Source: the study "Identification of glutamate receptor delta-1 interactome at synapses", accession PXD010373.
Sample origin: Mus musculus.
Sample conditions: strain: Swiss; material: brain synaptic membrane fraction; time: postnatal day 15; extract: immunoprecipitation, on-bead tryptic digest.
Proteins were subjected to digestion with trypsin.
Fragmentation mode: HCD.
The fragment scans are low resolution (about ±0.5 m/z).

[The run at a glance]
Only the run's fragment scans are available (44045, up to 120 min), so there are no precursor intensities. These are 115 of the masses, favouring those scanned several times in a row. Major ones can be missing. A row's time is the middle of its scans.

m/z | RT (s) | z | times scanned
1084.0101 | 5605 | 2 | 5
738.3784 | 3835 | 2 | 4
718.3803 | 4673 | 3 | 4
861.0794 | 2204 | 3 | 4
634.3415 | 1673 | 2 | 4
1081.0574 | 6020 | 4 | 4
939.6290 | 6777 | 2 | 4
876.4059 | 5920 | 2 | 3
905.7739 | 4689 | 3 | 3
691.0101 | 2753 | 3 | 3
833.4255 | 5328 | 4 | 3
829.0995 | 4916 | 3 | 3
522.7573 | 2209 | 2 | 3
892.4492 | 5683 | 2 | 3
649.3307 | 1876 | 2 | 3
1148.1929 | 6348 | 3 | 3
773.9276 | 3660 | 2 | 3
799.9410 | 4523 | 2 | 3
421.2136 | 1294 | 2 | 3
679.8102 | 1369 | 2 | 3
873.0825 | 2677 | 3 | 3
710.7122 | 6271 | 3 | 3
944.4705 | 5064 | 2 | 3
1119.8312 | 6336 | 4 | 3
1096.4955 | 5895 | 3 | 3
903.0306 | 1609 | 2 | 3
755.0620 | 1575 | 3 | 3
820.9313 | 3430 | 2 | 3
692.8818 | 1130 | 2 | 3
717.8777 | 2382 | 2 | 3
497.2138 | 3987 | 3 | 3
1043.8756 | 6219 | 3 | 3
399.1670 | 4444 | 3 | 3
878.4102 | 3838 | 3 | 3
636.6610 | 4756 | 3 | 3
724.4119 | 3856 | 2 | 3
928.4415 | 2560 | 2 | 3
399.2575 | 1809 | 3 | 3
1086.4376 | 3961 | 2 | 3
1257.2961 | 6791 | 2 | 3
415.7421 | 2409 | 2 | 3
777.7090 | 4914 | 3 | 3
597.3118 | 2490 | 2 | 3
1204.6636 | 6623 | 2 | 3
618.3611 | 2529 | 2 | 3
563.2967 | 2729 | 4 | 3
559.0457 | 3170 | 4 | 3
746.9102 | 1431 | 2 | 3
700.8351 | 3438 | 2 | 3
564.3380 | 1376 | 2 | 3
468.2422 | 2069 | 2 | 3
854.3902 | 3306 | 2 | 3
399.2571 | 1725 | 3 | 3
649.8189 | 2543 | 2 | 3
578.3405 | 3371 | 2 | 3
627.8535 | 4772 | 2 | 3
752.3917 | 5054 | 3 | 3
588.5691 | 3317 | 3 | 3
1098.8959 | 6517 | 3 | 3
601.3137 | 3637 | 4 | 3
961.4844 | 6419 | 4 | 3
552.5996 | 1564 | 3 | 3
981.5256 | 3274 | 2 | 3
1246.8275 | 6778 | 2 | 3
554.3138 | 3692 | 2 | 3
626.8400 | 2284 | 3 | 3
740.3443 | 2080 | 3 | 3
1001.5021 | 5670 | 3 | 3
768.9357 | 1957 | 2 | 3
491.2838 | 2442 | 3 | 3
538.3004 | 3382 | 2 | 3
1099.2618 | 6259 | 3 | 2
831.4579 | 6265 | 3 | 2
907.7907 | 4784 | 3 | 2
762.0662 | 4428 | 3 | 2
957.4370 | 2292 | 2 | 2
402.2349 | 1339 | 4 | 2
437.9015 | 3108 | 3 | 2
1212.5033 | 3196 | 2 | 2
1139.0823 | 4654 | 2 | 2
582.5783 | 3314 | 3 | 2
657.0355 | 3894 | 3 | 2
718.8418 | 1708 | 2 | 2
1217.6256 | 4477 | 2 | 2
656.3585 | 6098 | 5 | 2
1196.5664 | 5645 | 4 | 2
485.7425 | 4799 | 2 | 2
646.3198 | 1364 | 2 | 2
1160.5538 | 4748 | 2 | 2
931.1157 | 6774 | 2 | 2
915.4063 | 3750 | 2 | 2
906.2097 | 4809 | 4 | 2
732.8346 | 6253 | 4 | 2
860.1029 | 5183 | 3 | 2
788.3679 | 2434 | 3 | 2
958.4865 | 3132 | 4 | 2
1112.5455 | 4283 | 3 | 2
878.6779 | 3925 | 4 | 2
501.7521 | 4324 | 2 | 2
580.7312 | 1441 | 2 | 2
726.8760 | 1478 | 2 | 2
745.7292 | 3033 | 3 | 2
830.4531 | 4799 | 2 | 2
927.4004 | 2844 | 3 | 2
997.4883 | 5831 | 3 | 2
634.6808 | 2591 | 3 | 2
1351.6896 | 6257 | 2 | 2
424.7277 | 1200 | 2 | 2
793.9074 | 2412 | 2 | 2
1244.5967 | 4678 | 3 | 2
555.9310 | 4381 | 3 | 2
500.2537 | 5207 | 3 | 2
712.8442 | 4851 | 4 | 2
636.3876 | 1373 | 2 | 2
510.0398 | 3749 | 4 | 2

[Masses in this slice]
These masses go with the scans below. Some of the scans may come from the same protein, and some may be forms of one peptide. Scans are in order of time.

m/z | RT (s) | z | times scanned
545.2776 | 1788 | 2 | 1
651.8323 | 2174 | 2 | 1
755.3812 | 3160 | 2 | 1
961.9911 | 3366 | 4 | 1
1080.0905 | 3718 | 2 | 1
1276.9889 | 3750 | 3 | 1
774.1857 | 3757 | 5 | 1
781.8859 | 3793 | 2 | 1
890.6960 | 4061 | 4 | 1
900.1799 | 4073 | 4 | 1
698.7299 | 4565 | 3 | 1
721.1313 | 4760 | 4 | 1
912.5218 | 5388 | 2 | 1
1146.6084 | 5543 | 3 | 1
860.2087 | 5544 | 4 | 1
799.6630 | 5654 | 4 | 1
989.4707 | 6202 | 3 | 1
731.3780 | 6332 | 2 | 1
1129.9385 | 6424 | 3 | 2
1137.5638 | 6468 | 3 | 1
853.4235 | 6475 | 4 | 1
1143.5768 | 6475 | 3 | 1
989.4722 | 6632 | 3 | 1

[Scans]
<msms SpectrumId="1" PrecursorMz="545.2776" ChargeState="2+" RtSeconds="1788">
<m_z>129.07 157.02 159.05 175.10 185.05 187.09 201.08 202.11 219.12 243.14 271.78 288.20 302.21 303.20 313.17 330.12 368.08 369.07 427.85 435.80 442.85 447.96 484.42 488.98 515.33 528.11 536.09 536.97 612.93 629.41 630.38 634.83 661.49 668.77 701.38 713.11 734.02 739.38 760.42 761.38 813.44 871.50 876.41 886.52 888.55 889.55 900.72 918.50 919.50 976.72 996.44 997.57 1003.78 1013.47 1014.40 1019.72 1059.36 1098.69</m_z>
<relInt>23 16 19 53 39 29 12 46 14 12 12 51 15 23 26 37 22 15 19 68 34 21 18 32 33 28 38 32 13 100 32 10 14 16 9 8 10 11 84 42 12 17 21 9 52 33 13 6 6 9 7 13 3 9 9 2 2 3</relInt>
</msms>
Sequence: SNQMNNILR [0.99]
From: Ras-specific guanine nucleotide-releasing factor RalGPS1 (Ralgps1, A2AR50)
Fragment matches: 157.02 y1-18, 175.10 y1, 185.05 b2-17, 202.11 b2, 288.20 y2, 302.21 a3, 313.17 b3-17, 330.12 b3, 515.33 y4, 536.09 parent-18(2+), 629.41 y5, 630.38 y5+i, 760.42 y6, 761.38 y6+i, 888.55 y7, 889.55 y7+i

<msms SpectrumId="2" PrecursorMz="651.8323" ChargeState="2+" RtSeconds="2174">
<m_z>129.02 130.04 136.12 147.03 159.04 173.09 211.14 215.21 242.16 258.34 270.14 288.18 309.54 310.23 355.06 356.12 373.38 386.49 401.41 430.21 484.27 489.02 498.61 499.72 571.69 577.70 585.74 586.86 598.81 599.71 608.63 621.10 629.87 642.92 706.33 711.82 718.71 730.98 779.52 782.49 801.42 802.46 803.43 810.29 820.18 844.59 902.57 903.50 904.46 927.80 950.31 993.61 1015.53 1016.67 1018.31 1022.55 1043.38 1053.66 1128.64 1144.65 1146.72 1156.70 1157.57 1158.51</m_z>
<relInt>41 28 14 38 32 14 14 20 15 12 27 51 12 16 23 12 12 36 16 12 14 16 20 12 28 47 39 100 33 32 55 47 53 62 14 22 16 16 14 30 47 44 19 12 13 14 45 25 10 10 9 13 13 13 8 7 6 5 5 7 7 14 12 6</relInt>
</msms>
Sequence: unidentified

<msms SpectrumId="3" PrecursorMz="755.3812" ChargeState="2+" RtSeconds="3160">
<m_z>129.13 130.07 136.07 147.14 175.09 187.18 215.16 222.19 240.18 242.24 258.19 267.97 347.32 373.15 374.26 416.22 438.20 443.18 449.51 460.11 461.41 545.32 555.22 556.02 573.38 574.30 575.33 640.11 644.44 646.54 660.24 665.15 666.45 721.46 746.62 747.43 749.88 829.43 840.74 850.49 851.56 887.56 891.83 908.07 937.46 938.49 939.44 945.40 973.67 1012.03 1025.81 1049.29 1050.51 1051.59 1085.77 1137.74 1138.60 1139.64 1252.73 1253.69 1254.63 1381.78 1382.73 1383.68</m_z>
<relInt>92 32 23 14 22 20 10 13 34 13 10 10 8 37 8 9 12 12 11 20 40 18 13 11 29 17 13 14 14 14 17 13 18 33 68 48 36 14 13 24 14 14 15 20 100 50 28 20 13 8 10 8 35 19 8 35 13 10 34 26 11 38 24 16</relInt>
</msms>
Sequence: KEDSISEFLSQAR [0.99]
From: G patch domain-containing protein 1 (Gpatch1, Q9DBM1)
Fragment matches: 175.09 y1, 240.18 b2-18, 258.19 b2, 373.15 b3, 443.18 b4-17, 460.11 b4, 461.41 y4, 545.32 a5, 555.22 b5-18, 573.38 b5, 660.24 b6, 721.46 y6, 746.62 parent-18(2+), 850.49 y7, 851.56 y7+i, 937.46 y8, 938.49 y8+i, 1049.29 b9, 1050.51 y9, 1051.59 y9+i, 1137.74 y10, 1138.60 y10+i, 1252.73 y11, 1253.69 y11+i, 1381.78 y12, 1382.73 y12+i

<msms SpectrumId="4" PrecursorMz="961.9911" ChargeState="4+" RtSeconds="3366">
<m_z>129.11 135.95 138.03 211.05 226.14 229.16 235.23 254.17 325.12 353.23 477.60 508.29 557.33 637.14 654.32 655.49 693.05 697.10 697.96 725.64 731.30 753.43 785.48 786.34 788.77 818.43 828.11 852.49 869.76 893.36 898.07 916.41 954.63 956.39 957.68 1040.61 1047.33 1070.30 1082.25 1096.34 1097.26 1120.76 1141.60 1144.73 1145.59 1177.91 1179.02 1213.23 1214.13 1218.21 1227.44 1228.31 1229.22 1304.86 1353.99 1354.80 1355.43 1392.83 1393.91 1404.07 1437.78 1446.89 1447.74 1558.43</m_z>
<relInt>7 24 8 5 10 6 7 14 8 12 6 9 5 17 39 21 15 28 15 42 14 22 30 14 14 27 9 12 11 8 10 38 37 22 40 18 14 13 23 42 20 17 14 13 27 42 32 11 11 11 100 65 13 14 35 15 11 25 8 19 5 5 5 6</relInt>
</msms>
Sequence: IRRPHDYQPLPGM[+15.9949]SENPSVYVPGVVSTVVPDSAHK [0.90]
From: Splicing factor U2AF 65 kDa subunit (U2af2, P26369)
Fragment matches: 129.11 y1-18, 477.60 y9(2+), 557.33 y5, 654.32 y6, 655.49 y6+i, 697.10 y14(2+), 731.30 b19(3+), 753.43 y7, 785.48 b20(3+), 828.11 y16(2+), 852.49 y8, 954.63 b16(2+), 957.68 parent-18(4+), 1040.61 y10, 1082.25 y21-18(2+), 1096.34 b19(2+), 1145.59 b9-18, 1177.91 b20(2+), 1218.21 b21-18(2+), 1227.44 b21(2+), 1353.99 b24(2+), 1392.83 y14, 1393.91 y14+i, 1437.78 b26-18(2+), 1446.89 b26(2+)

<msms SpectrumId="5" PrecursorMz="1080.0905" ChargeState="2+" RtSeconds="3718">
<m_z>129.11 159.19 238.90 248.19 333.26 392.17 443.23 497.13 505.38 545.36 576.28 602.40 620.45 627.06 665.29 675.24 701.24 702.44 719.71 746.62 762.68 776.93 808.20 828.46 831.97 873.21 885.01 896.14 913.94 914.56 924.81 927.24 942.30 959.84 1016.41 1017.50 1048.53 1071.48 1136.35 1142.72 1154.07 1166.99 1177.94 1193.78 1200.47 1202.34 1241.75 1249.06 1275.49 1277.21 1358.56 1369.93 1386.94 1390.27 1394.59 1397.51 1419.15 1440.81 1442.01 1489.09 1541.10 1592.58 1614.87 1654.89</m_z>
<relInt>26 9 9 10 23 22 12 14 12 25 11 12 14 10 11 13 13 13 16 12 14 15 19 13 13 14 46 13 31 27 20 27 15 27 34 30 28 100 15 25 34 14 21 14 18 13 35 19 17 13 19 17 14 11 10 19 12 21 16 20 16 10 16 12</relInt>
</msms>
Sequence: LYDIDVAKVNTLIRPDGEK [0.99]
From: Large ribosomal subunit protein uL23 (Rpl23a, P62751)
Fragment matches: 129.11 y1-18, 333.26 y3, 392.17 b3, 505.38 b4, 545.36 y5, 602.40 b5-18, 620.45 b5, 701.24 y6 or b6-18, 808.20 b14(2+), 913.94 b16(2+), 942.30 y17(2+), 1071.48 parent-18(2+), 1142.72 y10, 1241.75 y11, 1369.93 y12, 1440.81 y13, 1614.87 b14, 1654.89 y15

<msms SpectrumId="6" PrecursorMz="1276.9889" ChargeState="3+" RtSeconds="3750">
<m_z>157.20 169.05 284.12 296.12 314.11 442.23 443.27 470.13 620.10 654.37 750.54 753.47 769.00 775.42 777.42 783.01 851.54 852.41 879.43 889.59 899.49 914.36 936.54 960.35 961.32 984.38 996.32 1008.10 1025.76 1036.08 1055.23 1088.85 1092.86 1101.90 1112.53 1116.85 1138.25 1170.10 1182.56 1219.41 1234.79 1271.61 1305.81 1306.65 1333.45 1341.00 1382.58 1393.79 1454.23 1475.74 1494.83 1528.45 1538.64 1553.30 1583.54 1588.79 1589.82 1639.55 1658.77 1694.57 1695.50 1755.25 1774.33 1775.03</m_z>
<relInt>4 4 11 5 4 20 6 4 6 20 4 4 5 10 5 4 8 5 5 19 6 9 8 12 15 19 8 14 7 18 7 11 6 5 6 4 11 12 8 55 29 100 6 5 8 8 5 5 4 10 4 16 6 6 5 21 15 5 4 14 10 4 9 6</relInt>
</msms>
Relative to scan 4, this peptide measures about 15.99 Da lighter. Recurring here: that scan's y6 and y7. Shifted by that mass, divided by the ion's charge: that scan's b21(2+) to 1219.41.
Sequence: IRRPHDYQPLPGMSENPSVYVPGVVSTVVPDSAHK [0.90]
From: Splicing factor U2AF 65 kDa subunit (U2af2, P26369)
Fragment matches: 284.12 y2, 442.23 y4, 443.27 y4+i, 620.10 y12(2+), 654.37 y6, 753.47 y7, 775.42 b6, 889.59 b15(2+) or y26(3+), 936.54 y9-17, 1219.41 b21(2+), 1382.58 y27(2+), 1538.64 b28(2+), 1588.79 b29(2+), 1694.57 b31(2+)

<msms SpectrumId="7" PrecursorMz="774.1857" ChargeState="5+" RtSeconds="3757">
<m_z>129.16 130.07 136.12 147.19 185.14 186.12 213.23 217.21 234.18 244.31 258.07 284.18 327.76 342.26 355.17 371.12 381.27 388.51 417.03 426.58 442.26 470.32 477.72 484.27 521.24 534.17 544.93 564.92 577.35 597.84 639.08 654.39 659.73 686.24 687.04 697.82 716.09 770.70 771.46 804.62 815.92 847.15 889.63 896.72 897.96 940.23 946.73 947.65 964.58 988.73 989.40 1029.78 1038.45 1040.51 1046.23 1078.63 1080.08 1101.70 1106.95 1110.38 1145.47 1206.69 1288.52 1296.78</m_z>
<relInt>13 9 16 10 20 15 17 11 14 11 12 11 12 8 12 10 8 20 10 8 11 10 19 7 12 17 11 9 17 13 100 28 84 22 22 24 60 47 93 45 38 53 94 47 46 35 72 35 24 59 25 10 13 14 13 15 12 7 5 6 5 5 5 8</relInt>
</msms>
Sequence: none found

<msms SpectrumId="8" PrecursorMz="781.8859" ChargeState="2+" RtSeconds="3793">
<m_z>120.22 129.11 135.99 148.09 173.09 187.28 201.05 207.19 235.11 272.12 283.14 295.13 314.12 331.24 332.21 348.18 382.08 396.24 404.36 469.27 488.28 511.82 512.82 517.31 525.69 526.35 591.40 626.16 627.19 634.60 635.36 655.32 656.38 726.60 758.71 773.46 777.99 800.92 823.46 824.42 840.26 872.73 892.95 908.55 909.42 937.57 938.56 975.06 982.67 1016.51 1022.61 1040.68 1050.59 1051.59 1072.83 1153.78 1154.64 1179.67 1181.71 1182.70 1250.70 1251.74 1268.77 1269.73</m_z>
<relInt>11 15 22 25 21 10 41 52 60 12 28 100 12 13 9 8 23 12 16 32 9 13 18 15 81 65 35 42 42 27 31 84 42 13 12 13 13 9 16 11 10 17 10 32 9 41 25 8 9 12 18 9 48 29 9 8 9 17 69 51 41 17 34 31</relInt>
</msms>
Sequence: SSRPQVPANLMSFE [0.99]
From: Ras-specific guanine nucleotide-releasing factor RalGPS1 (Ralgps1, A2AR50)
Fragment matches: 120.22 immonium F, 148.09 y1, 295.13 y2, 314.12 b3-17, 331.24 b3, 382.08 y3, 469.27 b9(2+), 591.40 b11(2+), 626.16 y5, 655.32 b6, 656.38 b6+i, 823.46 b8, 824.42 b8+i, 908.55 y8, 909.42 y8+i, 937.57 b9, 938.56 b9+i, 1022.61 a10, 1050.59 b10, 1051.59 b10+i, 1181.71 b11, 1182.70 b11+i, 1250.70 b12-18, 1251.74 b12-18+i, 1268.77 b12, 1269.73 b12+i

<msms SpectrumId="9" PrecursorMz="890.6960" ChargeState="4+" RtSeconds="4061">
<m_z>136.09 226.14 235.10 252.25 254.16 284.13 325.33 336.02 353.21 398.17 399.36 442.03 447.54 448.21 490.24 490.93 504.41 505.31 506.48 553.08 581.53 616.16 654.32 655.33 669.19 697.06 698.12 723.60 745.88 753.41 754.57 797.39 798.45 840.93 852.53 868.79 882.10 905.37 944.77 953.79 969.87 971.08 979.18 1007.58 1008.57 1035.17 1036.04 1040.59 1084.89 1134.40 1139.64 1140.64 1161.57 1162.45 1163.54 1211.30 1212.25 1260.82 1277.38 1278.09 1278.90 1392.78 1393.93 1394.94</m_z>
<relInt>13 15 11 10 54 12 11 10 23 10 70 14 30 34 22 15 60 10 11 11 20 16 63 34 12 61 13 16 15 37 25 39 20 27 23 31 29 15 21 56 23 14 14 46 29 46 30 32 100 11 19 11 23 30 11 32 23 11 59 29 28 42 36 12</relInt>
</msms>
Compared with scan 6, this peptide measures about 269.19 Da lighter. The peaks in common include that scan's y2, y6 and y7. Moved by the same mass, divided by the ion's charge: scan 6's b21(2+) to 1084.89 (b19(2+) here).
Sequence: RPHDYQPLPGMSENPSVYVPGVVSTVVPDSAHK [0.99]
From: Splicing factor U2AF 65 kDa subunit (U2af2, P26369)
Fragment matches: 136.09 immonium Y, 226.14 a2, 254.16 b2, 284.13 y2, 399.36 b6(2+), 448.21 b7(2+), 504.41 b8(2+), 553.08 b9(2+), 581.53 b10(2+), 654.32 y6, 655.33 y6+i, 669.19 b5, 697.06 y14(2+), 723.60 b19(3+), 753.41 y7, 797.39 b6, 798.45 b6+i, 840.93 b23(3+), 852.53 y8, 953.79 b17(2+), 969.87 y19(2+) or b27(3+), 1007.58 b8, 1008.57 b8+i, 1035.17 b18(2+), 1040.59 y10, 1084.89 b19(2+), 1139.64 y11, 1140.64 y11+i, 1161.57 b10 or b21(2+), 1211.30 b22(2+), 1260.82 b23(2+), 1277.38 y25(2+), 1392.78 y14, 1393.93 y14+i

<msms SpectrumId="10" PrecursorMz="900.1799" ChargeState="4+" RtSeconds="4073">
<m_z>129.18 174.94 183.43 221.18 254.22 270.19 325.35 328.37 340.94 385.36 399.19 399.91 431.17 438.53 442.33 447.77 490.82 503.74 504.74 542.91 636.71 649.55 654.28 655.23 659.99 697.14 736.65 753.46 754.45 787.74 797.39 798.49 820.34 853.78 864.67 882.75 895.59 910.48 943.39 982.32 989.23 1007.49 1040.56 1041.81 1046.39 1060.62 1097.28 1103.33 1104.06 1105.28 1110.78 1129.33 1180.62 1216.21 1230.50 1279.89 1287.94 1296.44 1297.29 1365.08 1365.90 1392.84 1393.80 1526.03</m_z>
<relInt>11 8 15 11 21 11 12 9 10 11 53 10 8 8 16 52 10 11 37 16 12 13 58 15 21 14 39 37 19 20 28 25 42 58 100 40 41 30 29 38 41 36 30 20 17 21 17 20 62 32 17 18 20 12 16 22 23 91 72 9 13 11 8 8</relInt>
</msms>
Sequence: no peptide assigned

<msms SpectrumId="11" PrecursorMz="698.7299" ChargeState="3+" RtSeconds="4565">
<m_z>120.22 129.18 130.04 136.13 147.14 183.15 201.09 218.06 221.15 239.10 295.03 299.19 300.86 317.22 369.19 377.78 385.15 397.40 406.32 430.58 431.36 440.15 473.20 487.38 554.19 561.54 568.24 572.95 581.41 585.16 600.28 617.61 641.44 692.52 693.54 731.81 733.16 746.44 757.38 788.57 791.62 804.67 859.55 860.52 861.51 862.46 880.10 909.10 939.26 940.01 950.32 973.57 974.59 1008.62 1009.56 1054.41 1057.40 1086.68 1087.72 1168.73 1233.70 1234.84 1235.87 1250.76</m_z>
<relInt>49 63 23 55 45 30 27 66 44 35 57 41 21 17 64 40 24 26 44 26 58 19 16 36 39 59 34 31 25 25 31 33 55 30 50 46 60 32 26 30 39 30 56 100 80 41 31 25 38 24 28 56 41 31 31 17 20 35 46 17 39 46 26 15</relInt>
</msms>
Sequence: NRIAIYELLFKEGVMVAK [0.99]
From: Small ribosomal subunit protein eS10 (Rps10, P63325)
Fragment matches: 120.22 immonium F, 129.18 y1-18, 136.13 immonium Y, 147.14 y1, 201.09 y2-17, 218.06 y2, 299.19 y3-18, 317.22 y3, 487.38 b8(2+), 561.54 y10(2+), 568.24 b5, 617.61 b10(2+), 860.52 b7, 939.26 b16(2+), 973.57 b8, 1008.62 y9, 1086.68 b9, 1233.70 b10, 1234.84 y11, 1235.87 y11+i

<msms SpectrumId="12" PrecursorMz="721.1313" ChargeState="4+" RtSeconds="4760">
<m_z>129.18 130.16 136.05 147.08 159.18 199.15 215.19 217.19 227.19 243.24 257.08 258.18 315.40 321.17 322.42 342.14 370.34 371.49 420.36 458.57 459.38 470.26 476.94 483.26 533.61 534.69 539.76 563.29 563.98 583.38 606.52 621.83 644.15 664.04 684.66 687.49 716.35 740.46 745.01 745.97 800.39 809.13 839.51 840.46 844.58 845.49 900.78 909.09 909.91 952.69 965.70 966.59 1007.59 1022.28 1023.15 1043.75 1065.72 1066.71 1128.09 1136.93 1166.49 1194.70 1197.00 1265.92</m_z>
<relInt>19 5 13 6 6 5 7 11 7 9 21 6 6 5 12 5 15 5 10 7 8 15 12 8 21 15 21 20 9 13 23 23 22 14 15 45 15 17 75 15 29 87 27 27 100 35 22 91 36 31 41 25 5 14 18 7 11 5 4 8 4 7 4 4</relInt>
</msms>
Sequence: GAQIIKEVLLEAQDMAVRDHNVEFR [0.99]
From: Large ribosomal subunit protein uL22m (Mrpl22, Q8BU88)
Fragment matches: 129.18 b2, 257.08 b3, 322.42 y2, 370.34 b4, 371.49 b4+i, 420.36 b8(2+), 476.94 b9(2+), 483.26 b5, 533.61 b10(2+), 539.76 y13(3+), 583.38 a6, 606.52 y15(3+), 621.83 y10(2+), 644.15 y16(3+), 687.49 y11(2+), 740.46 b7, 745.01 y12(2+), 809.13 y13(2+), 839.51 b8, 844.58 y14(2+), 909.09 y15(2+), 952.69 b9, 965.70 y16(2+), 1022.28 y17(2+), 1065.72 b10, 1066.71 b10+i, 1194.70 b11, 1265.92 b12

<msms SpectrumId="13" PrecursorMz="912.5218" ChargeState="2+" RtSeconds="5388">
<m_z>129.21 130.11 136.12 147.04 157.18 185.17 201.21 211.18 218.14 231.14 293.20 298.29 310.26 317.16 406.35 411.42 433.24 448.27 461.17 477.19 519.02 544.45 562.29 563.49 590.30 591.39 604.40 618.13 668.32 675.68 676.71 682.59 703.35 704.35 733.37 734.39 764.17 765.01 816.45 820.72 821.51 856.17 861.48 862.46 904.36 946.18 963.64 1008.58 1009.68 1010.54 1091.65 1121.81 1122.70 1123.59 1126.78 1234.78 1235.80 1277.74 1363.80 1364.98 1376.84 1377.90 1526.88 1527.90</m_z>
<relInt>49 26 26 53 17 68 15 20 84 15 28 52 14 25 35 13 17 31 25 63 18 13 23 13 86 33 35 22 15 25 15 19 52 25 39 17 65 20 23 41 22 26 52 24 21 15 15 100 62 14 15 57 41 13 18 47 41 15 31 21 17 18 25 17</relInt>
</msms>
Compared with scan 11, this peptide measures about 270.14 Da lighter. Shared peaks include that scan's y1, y2, y3, y9 and y11. Shifted by that mass: that scan's b5 to 298.29 (b3 here), b7 to 590.30 (b5 here), b8 to 703.35 (b6 here), b9 to 816.45 (b7 here), b10 to 963.64 (b8 here).
Sequence: IAIYELLFKEGVMVAK [0.99]
From: Small ribosomal subunit protein eS10 (Rps10, P63325)
Fragment matches: 129.21 y1-18, 136.12 immonium Y, 147.04 y1, 157.18 a2, 185.17 b2, 201.21 y2-17, 218.14 y2, 298.29 b3, 317.16 y3, 433.24 a4, 448.27 y4, 461.17 b4, 562.29 a5, 590.30 b5, 591.39 b5+i, 604.40 y6, 618.13 y11(2+), 682.59 y12(2+), 703.35 b6, 704.35 b6+i, 733.37 y7, 734.39 y7+i, 764.17 y13(2+), 816.45 b7, 820.72 y14(2+), 856.17 y15(2+), 861.48 y8, 862.46 y8+i, 963.64 b8, 1008.58 y9, 1009.68 y9+i, 1091.65 b9, 1121.81 y10, 1122.70 y10+i, 1234.78 y11, 1235.80 y11+i, 1277.74 b11, 1363.80 y12, 1364.98 y12+i, 1376.84 b12, 1377.90 b12+i, 1526.88 y13, 1527.90 y13+i

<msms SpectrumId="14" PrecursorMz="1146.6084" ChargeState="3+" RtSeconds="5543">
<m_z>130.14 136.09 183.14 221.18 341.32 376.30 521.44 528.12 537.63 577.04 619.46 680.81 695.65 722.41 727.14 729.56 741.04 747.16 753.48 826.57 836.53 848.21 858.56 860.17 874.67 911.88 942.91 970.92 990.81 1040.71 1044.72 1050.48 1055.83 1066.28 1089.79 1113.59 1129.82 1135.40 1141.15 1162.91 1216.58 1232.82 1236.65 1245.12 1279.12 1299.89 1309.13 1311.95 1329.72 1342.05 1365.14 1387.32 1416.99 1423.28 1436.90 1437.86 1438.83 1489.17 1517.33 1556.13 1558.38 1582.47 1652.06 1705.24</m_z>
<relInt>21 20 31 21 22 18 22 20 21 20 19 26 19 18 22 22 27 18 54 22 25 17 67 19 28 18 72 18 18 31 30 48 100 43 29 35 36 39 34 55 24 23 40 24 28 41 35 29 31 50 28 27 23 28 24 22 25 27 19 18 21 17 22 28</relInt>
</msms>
Sequence: DKYSVFNFLTLPEPAPLPTAPVPSEKAPQQR [0.90]
From: G patch domain-containing protein 1 (Gpatch1, Q9DBM1)
Fragment matches: 136.09 immonium Y, 528.12 y4, 722.41 b6-18, 753.48 y14(2+), 826.57 b14(2+), 836.53 b7-18, 858.56 y16(2+), 942.91 y18(2+), 970.92 b27(3+), 1040.71 y9, 1055.83 y20(2+), 1066.28 b19(2+), 1162.91 y22(2+), 1236.65 y11, 1423.28 y26(2+), 1652.06 b14

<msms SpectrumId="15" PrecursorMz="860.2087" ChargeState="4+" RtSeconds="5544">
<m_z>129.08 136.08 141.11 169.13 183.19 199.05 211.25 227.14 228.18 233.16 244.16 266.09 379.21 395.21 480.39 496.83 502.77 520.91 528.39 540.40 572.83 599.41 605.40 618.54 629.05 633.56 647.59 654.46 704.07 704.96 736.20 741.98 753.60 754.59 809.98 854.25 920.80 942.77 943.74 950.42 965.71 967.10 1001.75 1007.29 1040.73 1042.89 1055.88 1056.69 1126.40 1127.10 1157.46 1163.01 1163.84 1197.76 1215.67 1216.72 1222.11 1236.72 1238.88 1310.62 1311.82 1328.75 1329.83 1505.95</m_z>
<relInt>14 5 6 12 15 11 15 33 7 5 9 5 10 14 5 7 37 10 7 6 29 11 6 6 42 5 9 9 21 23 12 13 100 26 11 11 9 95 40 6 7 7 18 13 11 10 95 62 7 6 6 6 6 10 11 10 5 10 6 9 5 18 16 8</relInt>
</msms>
The same neutral mass as scan 14, in a different charge state and at about the same time. Recurring here: that scan's y4, y9, y11, y14(2+), y18(2+), y20(2+) and y22(2+).
Sequence: DKYSVFNFLTLPEPAPLPTAPVPSEKAPQQR [0.99]
From: G patch domain-containing protein 1 (Gpatch1, Q9DBM1)
Fragment matches: 136.08 immonium Y, 227.14 b2-17, 244.16 b2, 520.91 y9(2+), 528.39 y4, 572.83 y16(3+), 599.41 y5, 629.05 y18(3+), 654.46 y12(2+), 741.98 y21(3+), 753.60 y14(2+), 809.98 y15(2+), 942.77 y18(2+), 967.10 b17(2+), 1001.75 b8, 1040.73 y9, 1055.88 y20(2+), 1163.01 y22(2+), 1197.76 b10-18, 1215.67 b10, 1216.72 b10+i, 1236.72 y11, 1328.75 b11, 1329.83 b11+i, 1505.95 y14

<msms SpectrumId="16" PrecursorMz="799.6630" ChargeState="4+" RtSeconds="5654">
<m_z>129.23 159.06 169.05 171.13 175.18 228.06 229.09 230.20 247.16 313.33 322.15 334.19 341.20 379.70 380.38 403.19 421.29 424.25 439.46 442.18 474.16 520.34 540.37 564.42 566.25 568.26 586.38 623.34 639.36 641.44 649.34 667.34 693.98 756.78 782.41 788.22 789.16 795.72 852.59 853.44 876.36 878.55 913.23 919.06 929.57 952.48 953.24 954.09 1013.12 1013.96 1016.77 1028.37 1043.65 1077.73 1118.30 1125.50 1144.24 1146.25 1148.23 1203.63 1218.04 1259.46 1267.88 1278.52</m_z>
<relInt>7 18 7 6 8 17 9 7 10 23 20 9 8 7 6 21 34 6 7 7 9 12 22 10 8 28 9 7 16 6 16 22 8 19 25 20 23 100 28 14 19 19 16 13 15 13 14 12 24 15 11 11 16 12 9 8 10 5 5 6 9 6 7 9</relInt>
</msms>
Sequence: LGGLTQAPGNPVLAVQINQDKNFAFLEFR and a calcium ion in place of two protons (+37.947 Da), position not fixed by the fragments [0.90]
From: Splicing factor U2AF 65 kDa subunit (U2af2, P26369)
Fragment matches: 171.13 b2, 175.18 y1, 228.06 b3, 313.33 a4, 322.15 y2, 341.20 b4, 424.25 b5-18, 442.18 b5, 564.42 y4, 586.38 y9(2+), 623.34 b7-18, 641.44 b7, 782.41 y6, 852.59 y22(3+), 876.36 y23(3+), 919.06 y24(3+), 929.57 y7, 1013.12 b20(2+), 1028.37 y28(3+), 1043.65 y8, 1144.24 y19(2+), 1278.52 y22(2+)

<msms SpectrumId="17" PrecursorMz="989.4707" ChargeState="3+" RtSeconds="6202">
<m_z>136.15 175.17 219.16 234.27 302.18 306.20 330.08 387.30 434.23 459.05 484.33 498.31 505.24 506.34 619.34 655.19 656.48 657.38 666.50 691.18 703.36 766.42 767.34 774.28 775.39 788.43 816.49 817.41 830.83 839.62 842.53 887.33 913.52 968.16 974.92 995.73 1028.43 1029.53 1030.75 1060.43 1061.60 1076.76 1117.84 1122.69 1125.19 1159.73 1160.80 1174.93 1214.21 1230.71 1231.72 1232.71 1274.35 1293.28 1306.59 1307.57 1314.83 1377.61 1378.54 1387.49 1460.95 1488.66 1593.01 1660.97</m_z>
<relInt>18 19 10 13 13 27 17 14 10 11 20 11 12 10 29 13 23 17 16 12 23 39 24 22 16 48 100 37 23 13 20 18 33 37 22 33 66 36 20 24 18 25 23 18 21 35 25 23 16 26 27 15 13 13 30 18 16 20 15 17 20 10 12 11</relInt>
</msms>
Sequence: RLYVGNIPFGITEEAM[+15.9949]MDFFNAQMR [0.65] / RLYVGNIPFGITEEAMM[+15.9949]DFFNAQMR [0.35]
Positional isomers that this scan does not fully resolve.
From: Splicing factor U2AF 65 kDa subunit (U2af2, P26369)
Fragment matches (best match): 136.15 immonium Y, 175.17 y1, 306.20 y2, 434.23 y3, 505.24 y4, 619.34 y5, 666.50 b12(2+), 703.36 b6, 766.42 y6, 767.34 y6+i, 816.49 b7, 817.41 b7+i, 830.83 b15(2+), 913.52 y7 or b8, 1028.43 y8, 1029.53 y8+i, 1159.73 y9, 1160.80 y9+i, 1174.93 b20(2+), 1230.71 b11, 1231.72 b21(2+), 1306.59 y10, 1307.57 y10+i, 1377.61 y11, 1378.54 y11+i, 1460.95 b13, 1488.66 y12-18, 1660.97 b15

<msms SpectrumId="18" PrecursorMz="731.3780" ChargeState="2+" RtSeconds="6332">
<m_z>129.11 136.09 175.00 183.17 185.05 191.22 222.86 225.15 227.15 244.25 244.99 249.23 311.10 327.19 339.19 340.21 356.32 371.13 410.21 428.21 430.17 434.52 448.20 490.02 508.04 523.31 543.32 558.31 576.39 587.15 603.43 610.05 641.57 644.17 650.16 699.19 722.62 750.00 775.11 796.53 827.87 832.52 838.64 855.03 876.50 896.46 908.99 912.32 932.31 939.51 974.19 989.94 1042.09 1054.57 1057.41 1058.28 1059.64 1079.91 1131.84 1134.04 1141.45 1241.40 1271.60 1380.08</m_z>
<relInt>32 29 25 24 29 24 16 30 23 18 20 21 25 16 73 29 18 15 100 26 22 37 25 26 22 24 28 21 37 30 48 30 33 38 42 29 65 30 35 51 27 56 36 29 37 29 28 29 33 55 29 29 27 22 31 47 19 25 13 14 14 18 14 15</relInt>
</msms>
Sequence: [-17.0265]-QVQALTNYLWSR [0.99]
From: Ribosome assembly protein METTL17, mitochondrial (Mettl17, Q3U2U7)
Fragment matches: 136.09 immonium Y, 175.00 y1, 183.17 a2, 244.25 y2-18, 311.10 a3, 339.19 b3, 410.21 b4, 430.17 y3-18, 448.20 y3, 523.31 b5, 543.32 y4-18, 722.62 parent-18(2+), 838.64 y6, 939.51 y7

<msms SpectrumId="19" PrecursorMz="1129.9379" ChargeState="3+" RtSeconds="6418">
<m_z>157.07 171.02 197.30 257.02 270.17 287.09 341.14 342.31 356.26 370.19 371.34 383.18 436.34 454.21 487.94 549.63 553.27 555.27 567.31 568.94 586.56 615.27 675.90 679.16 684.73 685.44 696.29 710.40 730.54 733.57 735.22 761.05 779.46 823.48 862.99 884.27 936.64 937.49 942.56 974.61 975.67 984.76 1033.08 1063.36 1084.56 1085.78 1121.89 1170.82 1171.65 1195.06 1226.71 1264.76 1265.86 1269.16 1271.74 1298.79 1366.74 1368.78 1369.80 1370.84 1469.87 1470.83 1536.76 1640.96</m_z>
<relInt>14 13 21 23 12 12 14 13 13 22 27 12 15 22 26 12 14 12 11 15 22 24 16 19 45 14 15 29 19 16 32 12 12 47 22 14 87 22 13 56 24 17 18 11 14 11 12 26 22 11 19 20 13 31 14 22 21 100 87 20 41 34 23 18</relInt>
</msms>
Sequence: AGQIPATALLPTMTPDGLAVTPTPVPVVGSQMTR [0.90]
From: Splicing factor U2AF 65 kDa subunit (U2af2, P26369)
Fragment matches: 157.07 y1-18, 370.19 b4, 487.94 y9(2+), 684.73 y13(2+), 710.40 b8, 823.48 b9, 936.64 b10, 937.49 b10+i, 974.61 y9, 975.67 y9+i, 1170.82 y11, 1171.65 y11+i, 1226.71 y24(2+), 1271.74 y12, 1366.74 b14, 1368.78 y13, 1369.80 y13+i, 1469.87 y14, 1470.83 y14+i

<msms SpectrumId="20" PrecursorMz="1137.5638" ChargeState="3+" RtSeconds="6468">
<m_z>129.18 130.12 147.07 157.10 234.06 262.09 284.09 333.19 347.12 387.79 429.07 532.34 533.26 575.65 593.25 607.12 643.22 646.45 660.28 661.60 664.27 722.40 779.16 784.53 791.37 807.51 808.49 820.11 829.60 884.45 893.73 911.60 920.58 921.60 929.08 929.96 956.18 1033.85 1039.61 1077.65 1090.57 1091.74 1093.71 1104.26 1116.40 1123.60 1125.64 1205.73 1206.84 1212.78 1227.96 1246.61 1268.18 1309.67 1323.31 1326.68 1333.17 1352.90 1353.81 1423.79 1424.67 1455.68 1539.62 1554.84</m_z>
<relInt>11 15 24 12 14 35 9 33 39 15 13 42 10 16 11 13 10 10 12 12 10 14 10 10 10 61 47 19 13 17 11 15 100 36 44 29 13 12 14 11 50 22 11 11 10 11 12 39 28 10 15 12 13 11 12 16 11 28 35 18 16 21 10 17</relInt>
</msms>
Sequence: NFAFLEFRSVDETTQAMAFDGIIFQGQSLK [0.99]
From: Splicing factor U2AF 65 kDa subunit (U2af2, P26369)
Fragment matches: 129.18 y1-18, 130.12 y1-17, 147.07 y1, 234.06 a2, 262.09 b2, 333.19 b3, 347.12 y3, 532.34 y5, 533.26 y5+i, 593.25 b5, 660.28 y6, 722.40 b6, 779.16 b13(2+), 807.51 y7, 829.60 b14(2+), 884.45 b15-18(2+), 893.73 b15(2+), 920.58 y8, 921.60 y8+i, 929.08 b16(2+), 1090.57 y10, 1091.74 y10+i, 1205.73 y11, 1206.84 y11+i, 1309.67 b11-17, 1326.68 b11, 1423.79 y13, 1424.67 y13+i, 1455.68 b12, 1554.84 y14

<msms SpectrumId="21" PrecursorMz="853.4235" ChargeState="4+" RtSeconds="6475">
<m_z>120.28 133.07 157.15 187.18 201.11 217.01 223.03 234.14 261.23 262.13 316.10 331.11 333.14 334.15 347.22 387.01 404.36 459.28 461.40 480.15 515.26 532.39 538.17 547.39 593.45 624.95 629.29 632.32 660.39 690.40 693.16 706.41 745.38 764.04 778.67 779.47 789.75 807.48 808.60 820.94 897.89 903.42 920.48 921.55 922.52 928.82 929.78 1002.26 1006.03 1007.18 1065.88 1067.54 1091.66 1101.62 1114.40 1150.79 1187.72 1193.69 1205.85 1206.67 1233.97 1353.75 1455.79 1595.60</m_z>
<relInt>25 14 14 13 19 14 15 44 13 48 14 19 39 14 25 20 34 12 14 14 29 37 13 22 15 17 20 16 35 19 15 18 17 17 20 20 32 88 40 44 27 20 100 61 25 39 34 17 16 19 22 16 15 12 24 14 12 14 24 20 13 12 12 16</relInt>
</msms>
The same neutral mass as scan 20, in a different charge state and at about the same time. Recurring here: scan 20's b5, b12, b16(2+), y3, y5, y6, y7 and y8.
Sequence: NFAFLEFRSVDETTQAMAFDGIIFQGQSLK [0.90]
From: Splicing factor U2AF 65 kDa subunit (U2af2, P26369)
Fragment matches: 234.14 a2, 262.13 b2, 316.10 b3-17, 333.14 b3, 347.22 y3, 404.36 y7(2+), 480.15 b4, 515.26 y5-17, 532.39 y5, 593.45 b5, 660.39 y6, 807.48 y7, 808.60 y7+i, 903.42 y8-17, 920.48 y8, 921.55 y8+i, 928.82 b16(2+), 1091.66 y20-18(2+), 1187.72 y11-18, 1193.69 y22(2+) or b10-18, 1455.79 b12

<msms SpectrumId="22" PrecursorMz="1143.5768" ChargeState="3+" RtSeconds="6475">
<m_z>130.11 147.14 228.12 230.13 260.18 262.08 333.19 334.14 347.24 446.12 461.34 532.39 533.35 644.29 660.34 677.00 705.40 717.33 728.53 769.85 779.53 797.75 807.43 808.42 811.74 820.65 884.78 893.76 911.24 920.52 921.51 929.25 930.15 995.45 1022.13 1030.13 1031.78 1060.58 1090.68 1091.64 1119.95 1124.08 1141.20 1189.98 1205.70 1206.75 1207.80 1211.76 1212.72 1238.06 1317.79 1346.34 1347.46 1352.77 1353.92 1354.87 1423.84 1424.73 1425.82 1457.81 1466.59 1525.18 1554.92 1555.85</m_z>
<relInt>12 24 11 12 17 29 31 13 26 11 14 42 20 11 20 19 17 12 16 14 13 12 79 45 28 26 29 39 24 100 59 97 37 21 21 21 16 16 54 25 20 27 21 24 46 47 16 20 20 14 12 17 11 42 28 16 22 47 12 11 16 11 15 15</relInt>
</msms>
Sequence: NFAFLEFRSVDETTQAM[+15.9949]AFDGIIFQGQSLK selected as M+2 [0.80] / NFAFLEFRSVDETTQ[+0.9840]AM[+15.9949]AFDGIIFQGQSLK selected as M+1 [0.05]
Either deamidation, or the instrument picked a heavier isotope.
From: Splicing factor U2AF 65 kDa subunit (U2af2, P26369)
Fragment matches (best match): 130.11 y1-17, 147.14 y1, 260.18 y2, 262.08 b2, 333.19 b3, 347.24 y3, 532.39 y5, 660.34 y6, 677.00 y12(2+), 705.40 b6-17, 728.53 b12(2+), 807.43 y7, 808.42 y7+i, 893.76 b15(2+), 920.52 y8, 921.51 y8+i, 929.25 b16(2+), 1090.68 y10, 1091.64 y10+i, 1205.70 y11, 1211.76 b10, 1352.77 y12, 1353.92 y12+i, 1423.84 y13

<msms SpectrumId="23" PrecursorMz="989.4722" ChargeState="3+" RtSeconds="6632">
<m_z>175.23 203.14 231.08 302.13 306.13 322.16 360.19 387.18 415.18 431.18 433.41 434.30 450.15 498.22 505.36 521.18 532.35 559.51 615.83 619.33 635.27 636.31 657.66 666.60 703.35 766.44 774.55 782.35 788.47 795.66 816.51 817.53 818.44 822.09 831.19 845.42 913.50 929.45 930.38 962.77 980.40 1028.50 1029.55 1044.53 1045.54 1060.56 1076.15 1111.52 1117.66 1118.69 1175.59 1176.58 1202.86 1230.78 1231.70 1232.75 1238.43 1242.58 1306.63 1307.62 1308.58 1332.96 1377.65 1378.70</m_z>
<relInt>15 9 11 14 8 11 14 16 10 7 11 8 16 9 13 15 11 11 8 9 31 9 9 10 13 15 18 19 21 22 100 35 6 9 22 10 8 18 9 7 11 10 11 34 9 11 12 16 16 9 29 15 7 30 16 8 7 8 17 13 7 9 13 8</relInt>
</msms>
Sequence: RLYVGNIPFGITEEAMMDFFNAQM[+15.9949]R [0.95]
From: Splicing factor U2AF 65 kDa subunit (U2af2, P26369)
Fragment matches: 175.23 y1, 322.16 y2, 415.18 b3-18, 433.41 b3, 450.15 y3, 521.18 y4, 532.35 b4, 559.51 b10(2+), 615.83 b11(2+), 635.27 y5, 636.31 y5+i, 657.66 b12-18(2+), 666.60 b12(2+), 703.35 b6, 782.35 y6, 788.47 a7, 795.66 b14(2+), 816.51 b7, 817.53 b7+i, 822.09 b15-18(2+), 831.19 b15(2+), 913.50 b8, 929.45 y7, 930.38 y7+i, 1044.53 y8, 1045.54 y8+i, 1060.56 b9, 1076.15 y18(2+), 1117.66 b10, 1118.69 b10+i, 1175.59 y9, 1176.58 y9+i, 1202.86 a11, 1230.78 b11, 1231.70 b11+i, 1306.63 y10, 1307.62 y10+i, 1377.65 y11, 1378.70 y11+i

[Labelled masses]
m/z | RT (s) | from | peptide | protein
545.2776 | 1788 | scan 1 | SNQMNNILR | Ralgps1
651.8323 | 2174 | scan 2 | no label | -
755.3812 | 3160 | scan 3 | KEDSISEFLSQAR | Gpatch1
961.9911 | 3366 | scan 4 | IRRPHDYQPLPGM[+15.9949]SENPSVYVPGVVSTVVPDSAHK | U2af2
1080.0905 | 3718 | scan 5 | LYDIDVAKVNTLIRPDGEK | Rpl23a
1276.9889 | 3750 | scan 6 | IRRPHDYQPLPGMSENPSVYVPGVVSTVVPDSAHK | U2af2
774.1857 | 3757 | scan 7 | no label | -
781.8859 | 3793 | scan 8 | SSRPQVPANLMSFE | Ralgps1
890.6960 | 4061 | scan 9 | RPHDYQPLPGMSENPSVYVPGVVSTVVPDSAHK | U2af2
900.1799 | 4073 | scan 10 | no label | -
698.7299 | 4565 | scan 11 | NRIAIYELLFKEGVMVAK | Rps10
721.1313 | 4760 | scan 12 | GAQIIKEVLLEAQDMAVRDHNVEFR | Mrpl22
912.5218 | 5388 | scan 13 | IAIYELLFKEGVMVAK | Rps10
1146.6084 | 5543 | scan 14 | DKYSVFNFLTLPEPAPLPTAPVPSEKAPQQR | Gpatch1
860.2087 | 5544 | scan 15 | DKYSVFNFLTLPEPAPLPTAPVPSEKAPQQR | Gpatch1
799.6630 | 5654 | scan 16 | LGGLTQAPGNPVLAVQINQDKNFAFLEFR with a calcium ion in place of two protons (+37.947 Da); the site is not settled | U2af2
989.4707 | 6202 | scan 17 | RLYVGNIPFGITEEAM[+15.9949]MDFFNAQMR (site uncertain) | U2af2
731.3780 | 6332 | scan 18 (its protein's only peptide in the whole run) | [-17.0265]-QVQALTNYLWSR | Mettl17 (rests on one peptide)
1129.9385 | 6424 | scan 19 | AGQIPATALLPTMTPDGLAVTPTPVPVVGSQMTR | U2af2
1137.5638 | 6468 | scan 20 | NFAFLEFRSVDETTQAMAFDGIIFQGQSLK | U2af2
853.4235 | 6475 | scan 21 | NFAFLEFRSVDETTQAMAFDGIIFQGQSLK | U2af2
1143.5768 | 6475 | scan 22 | NFAFLEFRSVDETTQAM[+15.9949]AFDGIIFQGQSLK selected as M+2 (uncertain) | U2af2
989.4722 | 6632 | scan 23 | RLYVGNIPFGITEEAMMDFFNAQM[+15.9949]R | U2af2

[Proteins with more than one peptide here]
- Scans 1 and 8: 2 peptides of Ras-specific guanine nucleotide-releasing factor RalGPS1 (Ralgps1, A2AR50). These scans cover residues 230-238 and 572-585 of its 585 residues.
- Scans 3, 14 and 15: 2 peptides of G patch domain-containing protein 1 (Gpatch1, Q9DBM1). These scans cover residues 643-673 and 692-704 of its 930 residues.
- Scans 4, 6, 9, 16, 17, 19, 20, 21, 22 and 23: 6 peptides of Splicing factor U2AF 65 kDa subunit (U2af2, P26369). These scans cover residues 113-146 and 150-260 of its 475 residues.
- Scans 11 and 13: 2 peptides of Small ribosomal subunit protein eS10 (Rps10, P63325). These scans cover residues 7-24 of its 165 residues.